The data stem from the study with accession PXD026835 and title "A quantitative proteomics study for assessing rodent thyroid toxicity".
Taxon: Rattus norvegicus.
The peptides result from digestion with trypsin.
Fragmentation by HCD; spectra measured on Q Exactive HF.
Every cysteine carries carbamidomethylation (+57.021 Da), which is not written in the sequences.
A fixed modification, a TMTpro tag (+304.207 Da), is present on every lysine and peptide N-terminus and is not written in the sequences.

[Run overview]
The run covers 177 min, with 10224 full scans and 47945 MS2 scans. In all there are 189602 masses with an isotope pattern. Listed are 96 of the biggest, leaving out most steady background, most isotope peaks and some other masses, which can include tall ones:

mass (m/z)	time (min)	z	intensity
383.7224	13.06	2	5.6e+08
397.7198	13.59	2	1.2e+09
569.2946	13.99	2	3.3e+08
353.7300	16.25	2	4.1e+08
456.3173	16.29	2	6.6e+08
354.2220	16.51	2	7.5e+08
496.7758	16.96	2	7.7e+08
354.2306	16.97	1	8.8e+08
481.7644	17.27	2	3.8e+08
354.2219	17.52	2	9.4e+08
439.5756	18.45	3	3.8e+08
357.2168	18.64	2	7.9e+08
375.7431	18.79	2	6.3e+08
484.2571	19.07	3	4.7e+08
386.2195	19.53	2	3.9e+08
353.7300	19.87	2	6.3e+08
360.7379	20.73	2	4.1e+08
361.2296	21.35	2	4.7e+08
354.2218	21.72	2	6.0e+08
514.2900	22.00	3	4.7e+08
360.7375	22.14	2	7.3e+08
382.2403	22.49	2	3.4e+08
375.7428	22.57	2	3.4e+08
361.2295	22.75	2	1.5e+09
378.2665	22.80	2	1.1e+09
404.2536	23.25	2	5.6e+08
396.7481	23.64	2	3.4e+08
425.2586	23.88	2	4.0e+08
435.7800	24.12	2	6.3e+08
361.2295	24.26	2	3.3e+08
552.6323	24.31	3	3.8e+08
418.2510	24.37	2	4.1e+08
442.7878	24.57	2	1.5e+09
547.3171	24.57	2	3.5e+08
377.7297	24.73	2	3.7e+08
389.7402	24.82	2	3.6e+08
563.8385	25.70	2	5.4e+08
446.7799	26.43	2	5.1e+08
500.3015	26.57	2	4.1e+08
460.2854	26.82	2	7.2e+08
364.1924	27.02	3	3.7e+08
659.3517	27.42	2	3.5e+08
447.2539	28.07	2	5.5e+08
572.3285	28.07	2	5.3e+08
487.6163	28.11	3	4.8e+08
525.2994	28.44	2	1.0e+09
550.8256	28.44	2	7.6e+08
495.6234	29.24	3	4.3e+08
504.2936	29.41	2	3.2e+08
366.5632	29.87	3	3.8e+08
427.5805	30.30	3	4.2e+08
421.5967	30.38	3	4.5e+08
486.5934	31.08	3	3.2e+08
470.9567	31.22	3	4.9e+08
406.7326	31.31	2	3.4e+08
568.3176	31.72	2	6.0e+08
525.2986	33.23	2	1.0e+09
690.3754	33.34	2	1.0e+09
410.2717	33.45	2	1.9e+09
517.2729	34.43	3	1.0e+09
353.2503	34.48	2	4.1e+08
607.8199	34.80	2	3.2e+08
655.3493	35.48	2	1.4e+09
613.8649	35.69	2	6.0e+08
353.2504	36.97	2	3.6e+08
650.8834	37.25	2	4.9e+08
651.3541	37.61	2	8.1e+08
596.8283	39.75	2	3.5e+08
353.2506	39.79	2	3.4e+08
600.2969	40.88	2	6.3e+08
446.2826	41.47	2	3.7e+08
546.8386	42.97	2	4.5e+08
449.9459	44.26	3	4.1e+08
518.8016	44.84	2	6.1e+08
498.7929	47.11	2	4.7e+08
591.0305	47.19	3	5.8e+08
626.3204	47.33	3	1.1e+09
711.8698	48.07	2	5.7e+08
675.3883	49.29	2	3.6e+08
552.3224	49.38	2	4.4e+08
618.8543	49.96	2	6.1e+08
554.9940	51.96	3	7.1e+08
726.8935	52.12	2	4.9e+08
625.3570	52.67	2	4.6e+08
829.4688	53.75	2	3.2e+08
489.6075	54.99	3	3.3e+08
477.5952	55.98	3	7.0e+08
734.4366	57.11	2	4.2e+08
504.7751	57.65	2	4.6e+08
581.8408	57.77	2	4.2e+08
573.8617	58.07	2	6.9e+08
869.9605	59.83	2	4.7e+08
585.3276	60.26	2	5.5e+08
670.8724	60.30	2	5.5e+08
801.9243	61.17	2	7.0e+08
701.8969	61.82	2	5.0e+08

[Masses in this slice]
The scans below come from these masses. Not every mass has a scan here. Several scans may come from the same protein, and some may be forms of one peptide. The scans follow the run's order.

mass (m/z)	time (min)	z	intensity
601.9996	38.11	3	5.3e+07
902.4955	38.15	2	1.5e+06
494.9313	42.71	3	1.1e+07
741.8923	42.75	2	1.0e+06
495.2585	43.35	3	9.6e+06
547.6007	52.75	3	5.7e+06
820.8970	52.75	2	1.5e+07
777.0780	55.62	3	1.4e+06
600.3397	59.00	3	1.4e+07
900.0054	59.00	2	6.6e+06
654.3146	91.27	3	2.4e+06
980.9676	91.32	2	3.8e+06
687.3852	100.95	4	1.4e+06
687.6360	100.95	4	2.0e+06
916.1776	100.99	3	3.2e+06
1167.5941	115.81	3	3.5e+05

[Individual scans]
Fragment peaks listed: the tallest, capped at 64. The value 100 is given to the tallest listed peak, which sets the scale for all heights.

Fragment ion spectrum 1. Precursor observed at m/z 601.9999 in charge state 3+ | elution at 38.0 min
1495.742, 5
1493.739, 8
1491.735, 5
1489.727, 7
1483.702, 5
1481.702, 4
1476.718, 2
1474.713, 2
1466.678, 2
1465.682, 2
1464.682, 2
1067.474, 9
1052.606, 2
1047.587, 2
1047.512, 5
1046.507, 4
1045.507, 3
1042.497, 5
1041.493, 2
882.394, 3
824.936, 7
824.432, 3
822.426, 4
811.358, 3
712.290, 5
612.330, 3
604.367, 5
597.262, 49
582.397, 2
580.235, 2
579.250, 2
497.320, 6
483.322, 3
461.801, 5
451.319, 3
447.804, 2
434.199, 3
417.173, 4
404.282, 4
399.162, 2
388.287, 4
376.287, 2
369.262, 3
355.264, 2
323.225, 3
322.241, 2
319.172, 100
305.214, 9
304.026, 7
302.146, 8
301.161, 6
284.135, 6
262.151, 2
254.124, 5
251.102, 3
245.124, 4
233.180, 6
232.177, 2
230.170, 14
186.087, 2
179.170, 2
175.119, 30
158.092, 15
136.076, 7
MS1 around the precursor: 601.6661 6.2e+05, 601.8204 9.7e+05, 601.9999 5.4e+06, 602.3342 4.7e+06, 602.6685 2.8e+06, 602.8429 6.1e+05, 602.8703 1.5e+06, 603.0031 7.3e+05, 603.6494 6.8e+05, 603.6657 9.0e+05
Rank 1: KGQAVDYDGSR (prob. 0.99)
Assignments: 136.076 (imm. Y) | 158.092 (y1-NH3) | 175.119 (y1) | 186.087 (internal GQ) | 245.124 (y2-NH3) | 262.151 (y2) | 301.161 (y3-H2O) | 302.146 (y3-NH3) | 305.214 (intact tag) | 319.172 (y3) | 369.262 (b1^2) | 417.173 (y4-NH3) | 434.199 (y4) | 461.801 (b3^2) | 497.320 (b4^2) | 579.250 (y5-H2O) | 580.235 (y5-NH3) | 597.262 (y5) | 604.367 (b6^2) | 712.290 (y6) | 811.358 (y7) | 882.394 (y8) | 1067.474 (y10)

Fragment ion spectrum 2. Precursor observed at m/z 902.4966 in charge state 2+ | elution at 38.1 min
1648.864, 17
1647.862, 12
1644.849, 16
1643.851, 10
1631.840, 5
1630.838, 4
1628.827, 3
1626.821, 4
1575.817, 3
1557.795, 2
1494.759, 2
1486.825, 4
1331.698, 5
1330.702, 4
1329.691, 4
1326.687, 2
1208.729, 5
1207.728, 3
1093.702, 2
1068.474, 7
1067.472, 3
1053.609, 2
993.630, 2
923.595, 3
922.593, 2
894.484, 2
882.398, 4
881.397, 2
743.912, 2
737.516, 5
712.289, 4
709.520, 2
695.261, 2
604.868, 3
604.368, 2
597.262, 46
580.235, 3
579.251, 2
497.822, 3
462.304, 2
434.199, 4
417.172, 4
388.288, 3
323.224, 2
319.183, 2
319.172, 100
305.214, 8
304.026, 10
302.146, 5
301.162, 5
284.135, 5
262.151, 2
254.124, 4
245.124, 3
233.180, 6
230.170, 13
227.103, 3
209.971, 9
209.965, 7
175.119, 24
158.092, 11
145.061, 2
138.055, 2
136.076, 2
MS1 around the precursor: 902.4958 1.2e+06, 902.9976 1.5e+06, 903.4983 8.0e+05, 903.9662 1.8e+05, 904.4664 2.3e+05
Same neutral mass as scan 1, in a different charge state and at about the same time. The peaks in common include that scan's y1, y2, y3, y4, y5, y6, y8 and y10.
Rank 1: KGQAVDYDGSR (prob. 0.99)
Assignments: 136.076 (imm. Y) | 145.061 (internal GS) | 158.092 (y1-NH3) | 175.119 (y1) | 245.124 (y2-NH3) | 262.151 (y2) | 301.162 (y3-H2O) | 302.146 (y3-NH3) | 305.214 (intact tag) | 319.172 (y3) | 417.172 (y4-NH3) | 434.199 (y4) | 579.251 (y5-H2O) | 580.235 (y5-NH3) | 597.262 (y5) | 604.368 (b6^2) | 604.868 (b6^2 13C) | 695.261 (y6-NH3) | 709.520 (a1) | 712.289 (y6) | 737.516 (b1) | 882.398 (y8) | 922.593 (b3) | 993.630 (b4) | 1067.472 (y10) | 1207.728 (b6)

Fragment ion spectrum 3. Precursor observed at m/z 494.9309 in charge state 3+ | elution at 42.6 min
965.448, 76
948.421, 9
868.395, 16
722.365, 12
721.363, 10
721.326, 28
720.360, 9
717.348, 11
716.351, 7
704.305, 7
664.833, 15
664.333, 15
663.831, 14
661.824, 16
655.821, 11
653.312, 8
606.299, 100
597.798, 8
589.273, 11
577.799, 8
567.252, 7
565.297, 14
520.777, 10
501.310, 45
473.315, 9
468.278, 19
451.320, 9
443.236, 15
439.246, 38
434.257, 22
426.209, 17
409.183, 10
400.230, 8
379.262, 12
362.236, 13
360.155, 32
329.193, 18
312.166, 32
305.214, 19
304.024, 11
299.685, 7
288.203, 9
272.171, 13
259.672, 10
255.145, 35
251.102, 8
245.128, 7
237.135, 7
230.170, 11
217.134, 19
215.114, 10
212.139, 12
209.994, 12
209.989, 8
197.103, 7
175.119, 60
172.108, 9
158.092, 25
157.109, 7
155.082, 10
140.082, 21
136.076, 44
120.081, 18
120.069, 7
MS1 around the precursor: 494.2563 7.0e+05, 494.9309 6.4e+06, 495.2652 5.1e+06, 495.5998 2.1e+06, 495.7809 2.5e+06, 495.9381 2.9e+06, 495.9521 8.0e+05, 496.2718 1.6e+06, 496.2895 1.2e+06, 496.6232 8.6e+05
Rank 1: GRPFDYNGPR (prob. 0.99)
Assignments: 120.081 (imm. F) | 136.076 (imm. Y) | 155.082 (internal GP) | 157.109 (y1-H2O) | 158.092 (y1-NH3) | 175.119 (y1) | 217.134 (internal PF-CO) | 245.128 (internal PF) | 255.145 (y2-NH3) | 259.672 (b2^2) | 272.171 (y2) | 299.685 (b3-NH3^2) | 305.214 (intact tag) | 312.166 (y3-NH3) | 329.193 (y3) | 360.155 (internal PFD) | 362.236 (b1) | 426.209 (y4-NH3) | 439.246 (b5^2) | 443.236 (y4) | 501.310 (b2-NH3) | 520.777 (b6^2) | 577.799 (b7^2) | 589.273 (y5-NH3) | 597.798 (b8-NH3^2) | 606.299 (y5) | 704.305 (y6-NH3) | 721.326 (y6) | 868.395 (y7) | 948.421 (y8-NH3) | 965.448 (y8)

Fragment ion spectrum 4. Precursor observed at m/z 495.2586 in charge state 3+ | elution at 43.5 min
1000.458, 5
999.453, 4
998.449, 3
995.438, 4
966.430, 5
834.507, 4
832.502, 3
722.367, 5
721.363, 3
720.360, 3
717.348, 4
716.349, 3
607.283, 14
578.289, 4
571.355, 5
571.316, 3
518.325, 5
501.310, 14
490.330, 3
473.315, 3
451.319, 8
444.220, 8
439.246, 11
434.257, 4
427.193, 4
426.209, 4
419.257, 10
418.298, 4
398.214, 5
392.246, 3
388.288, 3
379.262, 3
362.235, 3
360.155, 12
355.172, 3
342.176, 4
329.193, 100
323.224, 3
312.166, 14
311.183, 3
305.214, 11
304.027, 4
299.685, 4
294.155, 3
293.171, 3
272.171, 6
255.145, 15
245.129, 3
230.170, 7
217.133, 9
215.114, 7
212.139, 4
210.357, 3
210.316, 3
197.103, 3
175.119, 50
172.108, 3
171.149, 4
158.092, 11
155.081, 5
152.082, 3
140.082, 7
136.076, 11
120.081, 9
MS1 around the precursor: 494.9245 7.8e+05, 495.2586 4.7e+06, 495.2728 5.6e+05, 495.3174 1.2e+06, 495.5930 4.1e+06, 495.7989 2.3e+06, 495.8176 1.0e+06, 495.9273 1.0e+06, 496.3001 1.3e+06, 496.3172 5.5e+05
Relative to scan 3, the neutral mass is about 0.98 Da heavier. Recurring here: that scan's b1, b5^2, y1, y2 and y3. Shifted by that mass, divided by the ion's charge: that scan's b7^2 to 578.289, y4 to 444.220, y5 to 607.283, y8 to 966.430.
Rank 1: GRPFDYN(deam)GPR (prob. 0.99)
Assignments: 120.081 (imm. F) | 136.076 (imm. Y) | 155.081 (internal GP) | 158.092 (y1-NH3) | 175.119 (y1) | 217.133 (internal PF-CO) | 245.129 (internal PF) | 255.145 (y2-NH3) | 272.171 (y2) | 299.685 (b3-NH3^2) | 305.214 (intact tag) | 311.183 (y3-H2O) | 312.166 (y3-NH3) | 329.193 (y3) | 360.155 (internal PFD) | 362.235 (b1) | 426.209 (y4-H2O) | 427.193 (y4-NH3) | 439.246 (b5^2) | 444.220 (y4) | 501.310 (b2-NH3) | 578.289 (b7^2) | 607.283 (y5) | 966.430 (y8)

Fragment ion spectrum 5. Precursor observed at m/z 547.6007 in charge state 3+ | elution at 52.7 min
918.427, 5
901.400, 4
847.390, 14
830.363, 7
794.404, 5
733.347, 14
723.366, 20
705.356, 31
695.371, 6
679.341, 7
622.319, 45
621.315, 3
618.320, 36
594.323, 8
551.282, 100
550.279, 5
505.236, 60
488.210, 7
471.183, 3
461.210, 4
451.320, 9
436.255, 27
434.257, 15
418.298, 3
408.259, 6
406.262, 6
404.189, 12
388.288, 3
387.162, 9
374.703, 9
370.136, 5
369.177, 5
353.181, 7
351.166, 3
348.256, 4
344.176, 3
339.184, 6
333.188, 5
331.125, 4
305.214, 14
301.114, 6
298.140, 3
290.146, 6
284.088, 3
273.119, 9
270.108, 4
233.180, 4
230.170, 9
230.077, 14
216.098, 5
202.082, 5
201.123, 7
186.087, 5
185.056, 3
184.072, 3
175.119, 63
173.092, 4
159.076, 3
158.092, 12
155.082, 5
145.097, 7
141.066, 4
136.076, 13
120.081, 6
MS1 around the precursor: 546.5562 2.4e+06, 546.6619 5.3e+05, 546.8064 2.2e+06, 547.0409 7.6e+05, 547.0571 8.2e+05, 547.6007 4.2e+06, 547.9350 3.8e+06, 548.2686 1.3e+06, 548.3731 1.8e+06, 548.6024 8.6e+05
Rank 1: MDATANDITNDR (prob. 0.99)
Assignments: 145.097 (internal AT-CO) | 155.082 (internal AT-H2O) | 158.092 (y1-NH3) | 173.092 (internal AT) | 175.119 (y1) | 186.087 (internal AN) | 202.082 (internal ND-CO) | 216.098 (internal TN) | 230.077 (internal ND) | 273.119 (y2-NH3) | 290.146 (y2) | 301.114 (internal AND) | 305.214 (intact tag) | 331.125 (internal TND) | 387.162 (y3-NH3) | 404.189 (y3) | 408.259 (a1) | 436.255 (b1) | 488.210 (y4-NH3) | 505.236 (y4) | 551.282 (b2) | 594.323 (a3) | 618.320 (y5) | 622.319 (b3) | 695.371 (a4) | 705.356 (b4-H2O) | 723.366 (b4) | 733.347 (y6) | 794.404 (b5) | 830.363 (y7-NH3) | 847.390 (y7) | 901.400 (y8-NH3) | 918.427 (y8)

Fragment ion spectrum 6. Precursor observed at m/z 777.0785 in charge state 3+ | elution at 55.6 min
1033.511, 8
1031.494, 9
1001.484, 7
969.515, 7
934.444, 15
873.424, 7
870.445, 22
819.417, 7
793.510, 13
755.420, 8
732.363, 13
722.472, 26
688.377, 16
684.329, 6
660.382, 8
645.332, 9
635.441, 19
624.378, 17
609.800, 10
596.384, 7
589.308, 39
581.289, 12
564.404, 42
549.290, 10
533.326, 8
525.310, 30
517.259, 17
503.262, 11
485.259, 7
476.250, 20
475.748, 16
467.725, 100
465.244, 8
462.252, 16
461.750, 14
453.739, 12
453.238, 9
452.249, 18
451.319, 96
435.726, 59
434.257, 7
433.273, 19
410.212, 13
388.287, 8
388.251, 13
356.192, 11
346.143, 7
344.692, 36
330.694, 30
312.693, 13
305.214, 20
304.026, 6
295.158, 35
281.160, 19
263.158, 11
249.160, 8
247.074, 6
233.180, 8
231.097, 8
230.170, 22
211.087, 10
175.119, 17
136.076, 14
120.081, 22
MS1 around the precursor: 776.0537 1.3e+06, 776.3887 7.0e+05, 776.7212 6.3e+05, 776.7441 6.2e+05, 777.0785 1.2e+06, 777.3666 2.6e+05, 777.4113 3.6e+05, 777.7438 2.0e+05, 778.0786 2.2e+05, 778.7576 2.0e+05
Rank 1: M(ox)HVMDVQGSTEASAIK at M+1 (prob. 0.99)
Assignments: 231.097 (internal TE) | 247.074 (internal MD) | 295.158 (b2^2) | 305.214 (intact tag) | 344.692 (b3^2) | 346.143 (internal VMD) | 388.251 (y5-H2O^2) | 410.212 (b4^2) | 451.319 (y1) | 452.249 (b1) | 467.725 (b5^2) | 517.259 (b6^2) | 525.310 (b2-CH4SO) | 564.404 (y2) | 581.289 (b7^2) | 589.308 (b2) | 609.800 (b8^2) | 624.378 (b3-CH4SO) | 635.441 (y3) | 660.382 (a3) | 688.377 (b3) | 722.472 (y4) | 755.420 (b4-CH4SO) | 793.510 (y5) | 819.417 (b4) | 870.445 (b5-CH4SO) | 934.444 (b5) | 969.515 (b6-CH4SO) | 1033.511 (b6)

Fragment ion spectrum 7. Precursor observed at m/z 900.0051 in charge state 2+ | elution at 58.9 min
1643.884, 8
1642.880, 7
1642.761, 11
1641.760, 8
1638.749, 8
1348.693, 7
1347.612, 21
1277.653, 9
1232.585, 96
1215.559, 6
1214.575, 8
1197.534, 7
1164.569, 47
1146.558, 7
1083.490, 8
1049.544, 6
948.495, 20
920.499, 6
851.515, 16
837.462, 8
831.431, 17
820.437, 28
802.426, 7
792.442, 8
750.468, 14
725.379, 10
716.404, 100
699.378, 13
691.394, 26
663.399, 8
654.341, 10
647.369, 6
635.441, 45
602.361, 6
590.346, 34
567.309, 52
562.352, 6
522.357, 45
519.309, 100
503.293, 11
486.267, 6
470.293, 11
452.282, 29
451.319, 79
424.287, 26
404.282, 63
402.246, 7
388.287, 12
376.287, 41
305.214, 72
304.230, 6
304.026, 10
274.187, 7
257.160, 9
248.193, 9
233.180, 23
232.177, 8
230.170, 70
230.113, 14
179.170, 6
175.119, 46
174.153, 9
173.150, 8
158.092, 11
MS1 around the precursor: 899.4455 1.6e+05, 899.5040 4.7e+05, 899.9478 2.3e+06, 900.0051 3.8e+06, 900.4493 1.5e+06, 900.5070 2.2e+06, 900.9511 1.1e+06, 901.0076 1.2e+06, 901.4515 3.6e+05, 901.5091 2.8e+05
Rank 1: VDATEQTDLAK (prob. 0.99)
Assignments: 230.113 (internal QT) | 305.214 (intact tag) | 376.287 (a1) | 404.282 (b1) | 451.319 (y1) | 519.309 (b2) | 522.357 (y2) | 562.352 (a3) | 590.346 (b3) | 635.441 (y3) | 663.399 (a4) | 691.394 (b4) | 750.468 (y4) | 792.442 (a5) | 802.426 (b5-H2O) | 820.437 (b5) | 851.515 (y5) | 920.499 (a6) | 948.495 (b6) | 1049.544 (b7) | 1146.558 (b8-H2O) | 1164.569 (b8) | 1277.653 (b9) | 1348.693 (b10)

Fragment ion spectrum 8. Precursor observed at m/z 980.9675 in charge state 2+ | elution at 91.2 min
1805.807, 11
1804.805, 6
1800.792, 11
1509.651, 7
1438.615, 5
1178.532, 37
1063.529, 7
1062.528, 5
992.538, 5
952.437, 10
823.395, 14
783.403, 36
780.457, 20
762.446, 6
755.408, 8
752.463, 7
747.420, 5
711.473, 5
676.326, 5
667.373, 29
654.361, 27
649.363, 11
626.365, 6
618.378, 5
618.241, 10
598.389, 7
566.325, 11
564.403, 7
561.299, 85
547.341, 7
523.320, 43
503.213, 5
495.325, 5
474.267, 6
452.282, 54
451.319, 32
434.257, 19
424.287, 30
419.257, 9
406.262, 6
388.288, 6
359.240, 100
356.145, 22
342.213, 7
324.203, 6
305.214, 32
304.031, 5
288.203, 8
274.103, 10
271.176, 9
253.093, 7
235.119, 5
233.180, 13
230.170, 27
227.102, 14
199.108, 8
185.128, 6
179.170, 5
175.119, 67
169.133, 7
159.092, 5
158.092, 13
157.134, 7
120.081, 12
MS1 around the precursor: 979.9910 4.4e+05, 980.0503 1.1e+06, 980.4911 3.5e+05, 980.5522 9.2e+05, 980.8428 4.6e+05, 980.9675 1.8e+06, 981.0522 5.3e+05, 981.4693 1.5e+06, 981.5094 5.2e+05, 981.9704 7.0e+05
Rank 1: FAMEPEEFDSDALR (prob. 0.99)
Assignments: 120.081 (imm. F) | 157.134 (internal AL-CO) | 158.092 (y1-NH3) | 175.119 (y1) | 185.128 (internal AL) | 199.108 (internal EP-CO) | 227.102 (internal EP) | 271.176 (y2-NH3) | 274.103 (internal SDA) | 288.203 (y2) | 305.214 (intact tag) | 342.213 (y3-NH3) | 356.145 (internal EPE) | 359.240 (y3) | 424.287 (a1) | 452.282 (b1) | 474.267 (y4) | 495.325 (a2) | 503.213 (internal PEEF) | 523.320 (b2) | 561.299 (y5) | 618.241 (internal PEEFD) | 626.365 (a3) | 654.361 (b3) | 676.326 (y6) | 755.408 (a4) | 783.403 (b4) | 823.395 (y7) | 952.437 (y8) | 1178.532 (y10) | 1438.615 (y12) | 1509.651 (y13)
Likely also present: ELAEAEDVSIFK (2+, m/z 980.05): 451.319 (y1) | 547.341 (b2) | 598.389 (y2) | 618.378 (b3) | 711.473 (y3) | 747.420 (b4) | 1062.528 (b7)

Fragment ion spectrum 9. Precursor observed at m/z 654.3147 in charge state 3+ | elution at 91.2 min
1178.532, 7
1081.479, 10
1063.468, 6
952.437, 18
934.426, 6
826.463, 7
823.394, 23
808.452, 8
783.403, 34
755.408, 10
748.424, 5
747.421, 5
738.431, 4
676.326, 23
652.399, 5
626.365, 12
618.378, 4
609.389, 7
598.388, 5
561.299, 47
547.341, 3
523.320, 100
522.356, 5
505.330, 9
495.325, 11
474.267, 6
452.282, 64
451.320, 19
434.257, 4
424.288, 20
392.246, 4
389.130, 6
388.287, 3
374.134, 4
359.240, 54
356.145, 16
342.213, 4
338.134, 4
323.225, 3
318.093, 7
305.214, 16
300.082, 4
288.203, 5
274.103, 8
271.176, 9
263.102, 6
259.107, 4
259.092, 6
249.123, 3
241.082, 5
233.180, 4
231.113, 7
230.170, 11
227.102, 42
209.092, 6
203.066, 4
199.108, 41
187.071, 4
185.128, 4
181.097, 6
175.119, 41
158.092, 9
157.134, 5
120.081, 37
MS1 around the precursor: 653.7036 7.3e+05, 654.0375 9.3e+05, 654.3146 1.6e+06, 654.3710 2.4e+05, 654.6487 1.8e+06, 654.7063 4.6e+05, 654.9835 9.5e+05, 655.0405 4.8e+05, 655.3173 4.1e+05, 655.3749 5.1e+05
Same neutral mass as scan 8, in a different charge state and at about the same time. Shared peaks include that scan's y2, y3, y4, y5, y6, y7, y8 and y10.
Rank 1: FAMEPEEFDSDALR (prob. 0.99)
Assignments: 120.081 (imm. F) | 157.134 (internal AL-CO) | 158.092 (y1-NH3) | 175.119 (y1) | 185.128 (internal AL) | 187.071 (internal DA) | 199.108 (internal EP-CO) | 203.066 (internal DS) | 209.092 (internal EP-H2O) | 227.102 (internal EP) | 241.082 (internal EE-H2O) | 259.092 (internal EE) | 263.102 (internal FD) | 271.176 (y2-NH3) | 274.103 (internal SDA) | 288.203 (y2) | 300.082 (internal DSD-H2O) | 305.214 (intact tag) | 318.093 (internal DSD) | 338.134 (internal EPE-H2O) | 342.213 (y3-NH3) | 356.145 (internal EPE) | 359.240 (y3) | 389.130 (internal DSDA) | 424.288 (a1) | 452.282 (b1) | 474.267 (y4) | 495.325 (a2) | 523.320 (b2) | 561.299 (y5) | 626.365 (a3) | 676.326 (y6) | 755.408 (a4) | 783.403 (b4) | 823.394 (y7) | 934.426 (y8-H2O) | 952.437 (y8) | 1063.468 (y9-H2O) | 1081.479 (y9) | 1178.532 (y10)

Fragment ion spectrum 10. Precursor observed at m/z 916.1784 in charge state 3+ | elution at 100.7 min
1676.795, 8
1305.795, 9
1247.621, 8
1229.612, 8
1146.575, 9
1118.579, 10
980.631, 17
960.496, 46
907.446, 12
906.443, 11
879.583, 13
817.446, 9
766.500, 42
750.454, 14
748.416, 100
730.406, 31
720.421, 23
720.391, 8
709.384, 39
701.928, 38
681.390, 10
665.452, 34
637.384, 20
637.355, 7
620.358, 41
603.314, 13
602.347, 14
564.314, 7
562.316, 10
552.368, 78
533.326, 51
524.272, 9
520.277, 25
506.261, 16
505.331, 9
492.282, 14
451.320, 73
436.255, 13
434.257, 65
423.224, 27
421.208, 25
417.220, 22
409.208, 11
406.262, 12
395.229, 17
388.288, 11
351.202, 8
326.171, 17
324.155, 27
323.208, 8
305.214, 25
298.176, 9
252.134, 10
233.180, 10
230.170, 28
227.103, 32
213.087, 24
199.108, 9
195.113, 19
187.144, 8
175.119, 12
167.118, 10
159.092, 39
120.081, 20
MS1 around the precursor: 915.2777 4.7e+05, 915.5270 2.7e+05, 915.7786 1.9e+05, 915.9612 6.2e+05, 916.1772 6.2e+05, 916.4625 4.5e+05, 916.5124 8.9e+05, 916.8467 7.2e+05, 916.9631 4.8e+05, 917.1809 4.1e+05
Rank 1: EVSQPDWTPPPEVTLTLTK (prob. 0.99)
Assignments: 159.092 (imm. W) | 167.118 (internal PP-CO) | 195.113 (internal PP) | 199.108 (internal TP) | 213.087 (internal PD) | 227.103 (internal PE) | 305.214 (intact tag) | 324.155 (internal PPE) | 326.171 (internal PEV) | 406.262 (a1) | 421.208 (internal PPPE) | 423.224 (internal PPEV) | 434.257 (b1) | 451.320 (y1) | 505.331 (a2) | 520.277 (internal PPPEV) | 524.272 (internal PPEVT) | 533.326 (b2) | 552.368 (y2) | 602.347 (b3-H2O) | 620.358 (b3) | 637.355 (internal PPEVTL) | 665.452 (y3) | 701.928 (y10^2) | 720.421 (a4) | 730.406 (b4-H2O) | 748.416 (b4) | 750.454 (y11^2) | 766.500 (y4) | 879.583 (y5) | 960.496 (b6) | 980.631 (y6) | 1118.579 (a7) | 1146.575 (b7) | 1229.612 (b8-H2O) | 1247.621 (b8) | 1305.795 (y9)

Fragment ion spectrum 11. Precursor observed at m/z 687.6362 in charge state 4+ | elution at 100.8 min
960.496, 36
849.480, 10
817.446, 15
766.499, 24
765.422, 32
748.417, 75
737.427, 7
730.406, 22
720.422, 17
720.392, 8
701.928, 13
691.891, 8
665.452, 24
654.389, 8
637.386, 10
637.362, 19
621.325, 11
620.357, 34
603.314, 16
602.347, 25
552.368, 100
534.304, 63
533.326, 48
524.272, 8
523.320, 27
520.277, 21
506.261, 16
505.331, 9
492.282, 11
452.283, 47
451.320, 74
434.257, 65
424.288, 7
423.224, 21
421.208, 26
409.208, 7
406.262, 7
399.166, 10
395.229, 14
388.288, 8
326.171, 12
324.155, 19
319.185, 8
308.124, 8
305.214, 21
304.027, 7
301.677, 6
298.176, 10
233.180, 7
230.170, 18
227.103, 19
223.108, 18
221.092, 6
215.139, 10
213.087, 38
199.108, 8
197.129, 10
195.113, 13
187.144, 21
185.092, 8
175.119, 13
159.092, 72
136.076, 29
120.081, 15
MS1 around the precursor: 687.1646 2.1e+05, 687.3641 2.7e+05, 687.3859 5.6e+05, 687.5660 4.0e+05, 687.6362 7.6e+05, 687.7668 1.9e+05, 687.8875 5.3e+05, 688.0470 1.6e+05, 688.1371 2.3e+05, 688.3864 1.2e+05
Rank 1: EVSQPDWTPPPEVTLTLTK at M+1 (prob. 0.99)
Assignments: 159.092 (imm. W) | 185.092 (internal PD-CO) | 187.144 (internal TL-CO) | 195.113 (internal PP) | 197.129 (internal TL-H2O) | 199.108 (internal TP) | 213.087 (internal PD) | 215.139 (internal TL) | 227.103 (internal PE) | 305.214 (intact tag) | 324.155 (internal PPE) | 326.171 (internal PEV) | 399.166 (internal PDW) | 406.262 (a1) | 421.208 (internal PPPE) | 423.224 (internal PPEV) | 434.257 (b1) | 451.320 (y1) | 505.331 (a2) | 520.277 (internal PPPEV) | 524.272 (internal PPEVT) | 533.326 (b2) | 552.368 (y2) | 602.347 (b3-H2O) | 620.357 (b3) | 621.325 (internal PPPEVT) | 665.452 (y3) | 701.928 (y10^2) | 720.422 (a4) | 730.406 (b4-H2O) | 748.417 (b4) | 766.499 (y4) | 960.496 (b6)

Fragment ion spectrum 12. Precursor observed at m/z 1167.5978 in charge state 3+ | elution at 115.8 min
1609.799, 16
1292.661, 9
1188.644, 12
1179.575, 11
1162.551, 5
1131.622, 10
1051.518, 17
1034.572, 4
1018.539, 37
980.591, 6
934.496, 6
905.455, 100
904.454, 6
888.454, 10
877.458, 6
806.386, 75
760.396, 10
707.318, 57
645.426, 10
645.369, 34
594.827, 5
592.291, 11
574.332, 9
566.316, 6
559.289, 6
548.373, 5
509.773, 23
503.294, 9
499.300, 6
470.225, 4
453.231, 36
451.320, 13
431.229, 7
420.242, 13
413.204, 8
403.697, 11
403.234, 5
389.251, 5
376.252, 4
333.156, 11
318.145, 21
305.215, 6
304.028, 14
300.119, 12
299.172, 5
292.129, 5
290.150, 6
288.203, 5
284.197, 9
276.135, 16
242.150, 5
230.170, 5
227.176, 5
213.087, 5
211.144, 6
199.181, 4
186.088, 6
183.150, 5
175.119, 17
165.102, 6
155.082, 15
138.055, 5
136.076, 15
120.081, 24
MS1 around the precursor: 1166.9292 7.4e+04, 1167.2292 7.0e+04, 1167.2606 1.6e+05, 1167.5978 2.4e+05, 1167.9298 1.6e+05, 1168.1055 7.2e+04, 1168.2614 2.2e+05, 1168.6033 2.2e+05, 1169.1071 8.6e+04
Rank 1: DGDDVVILGVFQGVGDPGYLQYQDAANTLR at M+1 (prob. 0.99)
Assignments: 120.081 (imm. F) | 136.076 (imm. Y) | 155.082 (internal PG) | 175.119 (y1) | 186.088 (internal QG) | 199.181 (internal IL-CO) | 213.087 (internal DP) | 227.176 (internal IL) | 242.150 (internal LQ) | 276.135 (internal FQ) | 284.197 (internal ILG) | 288.203 (y2) | 292.129 (internal QY) | 305.215 (intact tag) | 318.145 (internal PGY) | 333.156 (internal FQG) | 389.251 (y3) | 420.242 (b1) | 431.229 (internal PGYL) | 503.294 (y4) | 559.289 (internal PGYLQ) | 574.332 (y5) | 592.291 (b3) | 645.369 (y6) | 707.318 (b4) | 760.396 (y7) | 806.386 (b5) | 877.458 (a6) | 888.454 (y8) | 905.455 (b6) | 1018.539 (b7) | 1051.518 (y9) | 1131.622 (b8) | 1162.551 (y10-NH3) | 1179.575 (y10) | 1188.644 (b9) | 1292.661 (y11) | 1609.799 (y14)

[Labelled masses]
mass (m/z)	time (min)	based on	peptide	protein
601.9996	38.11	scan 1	KGQAVDYDGSR	Pdia4
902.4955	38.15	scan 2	KGQAVDYDGSR	Pdia4
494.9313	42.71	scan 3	GRPFDYNGPR	Pdia4
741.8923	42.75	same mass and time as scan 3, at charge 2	GRPFDYNGPR	Pdia4
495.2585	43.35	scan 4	GRPFDYN(deam)GPR	Pdia4
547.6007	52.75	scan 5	MDATANDITNDR	Pdia4
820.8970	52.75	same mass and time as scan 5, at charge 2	MDATANDITNDR	Pdia4
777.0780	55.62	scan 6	M(ox)HVMDVQGSTEASAIK at M+1	Pdia4
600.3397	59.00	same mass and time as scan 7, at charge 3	VDATEQTDLAK	Pdia4
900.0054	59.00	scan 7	VDATEQTDLAK	Pdia4
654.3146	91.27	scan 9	FAMEPEEFDSDALR	a variant or close relative of Pdia4
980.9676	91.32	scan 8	FAMEPEEFDSDALR	a variant or close relative of Pdia4
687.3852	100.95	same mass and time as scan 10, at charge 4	EVSQPDWTPPPEVTLTLTK	Pdia4
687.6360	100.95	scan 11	EVSQPDWTPPPEVTLTLTK at M+1	Pdia4
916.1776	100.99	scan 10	EVSQPDWTPPPEVTLTLTK	Pdia4
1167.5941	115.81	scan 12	DGDDVVILGVFQGVGDPGYLQYQDAANTLR at M+1	Pdia4

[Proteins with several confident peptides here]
- Scans 1, 2, 3, 4, 5, 6, 7, 8, 9, 10, 11 and 12: 8 peptides of Protein disulfide-isomerase A4 (Pdia4, P38659) or of its close relatives.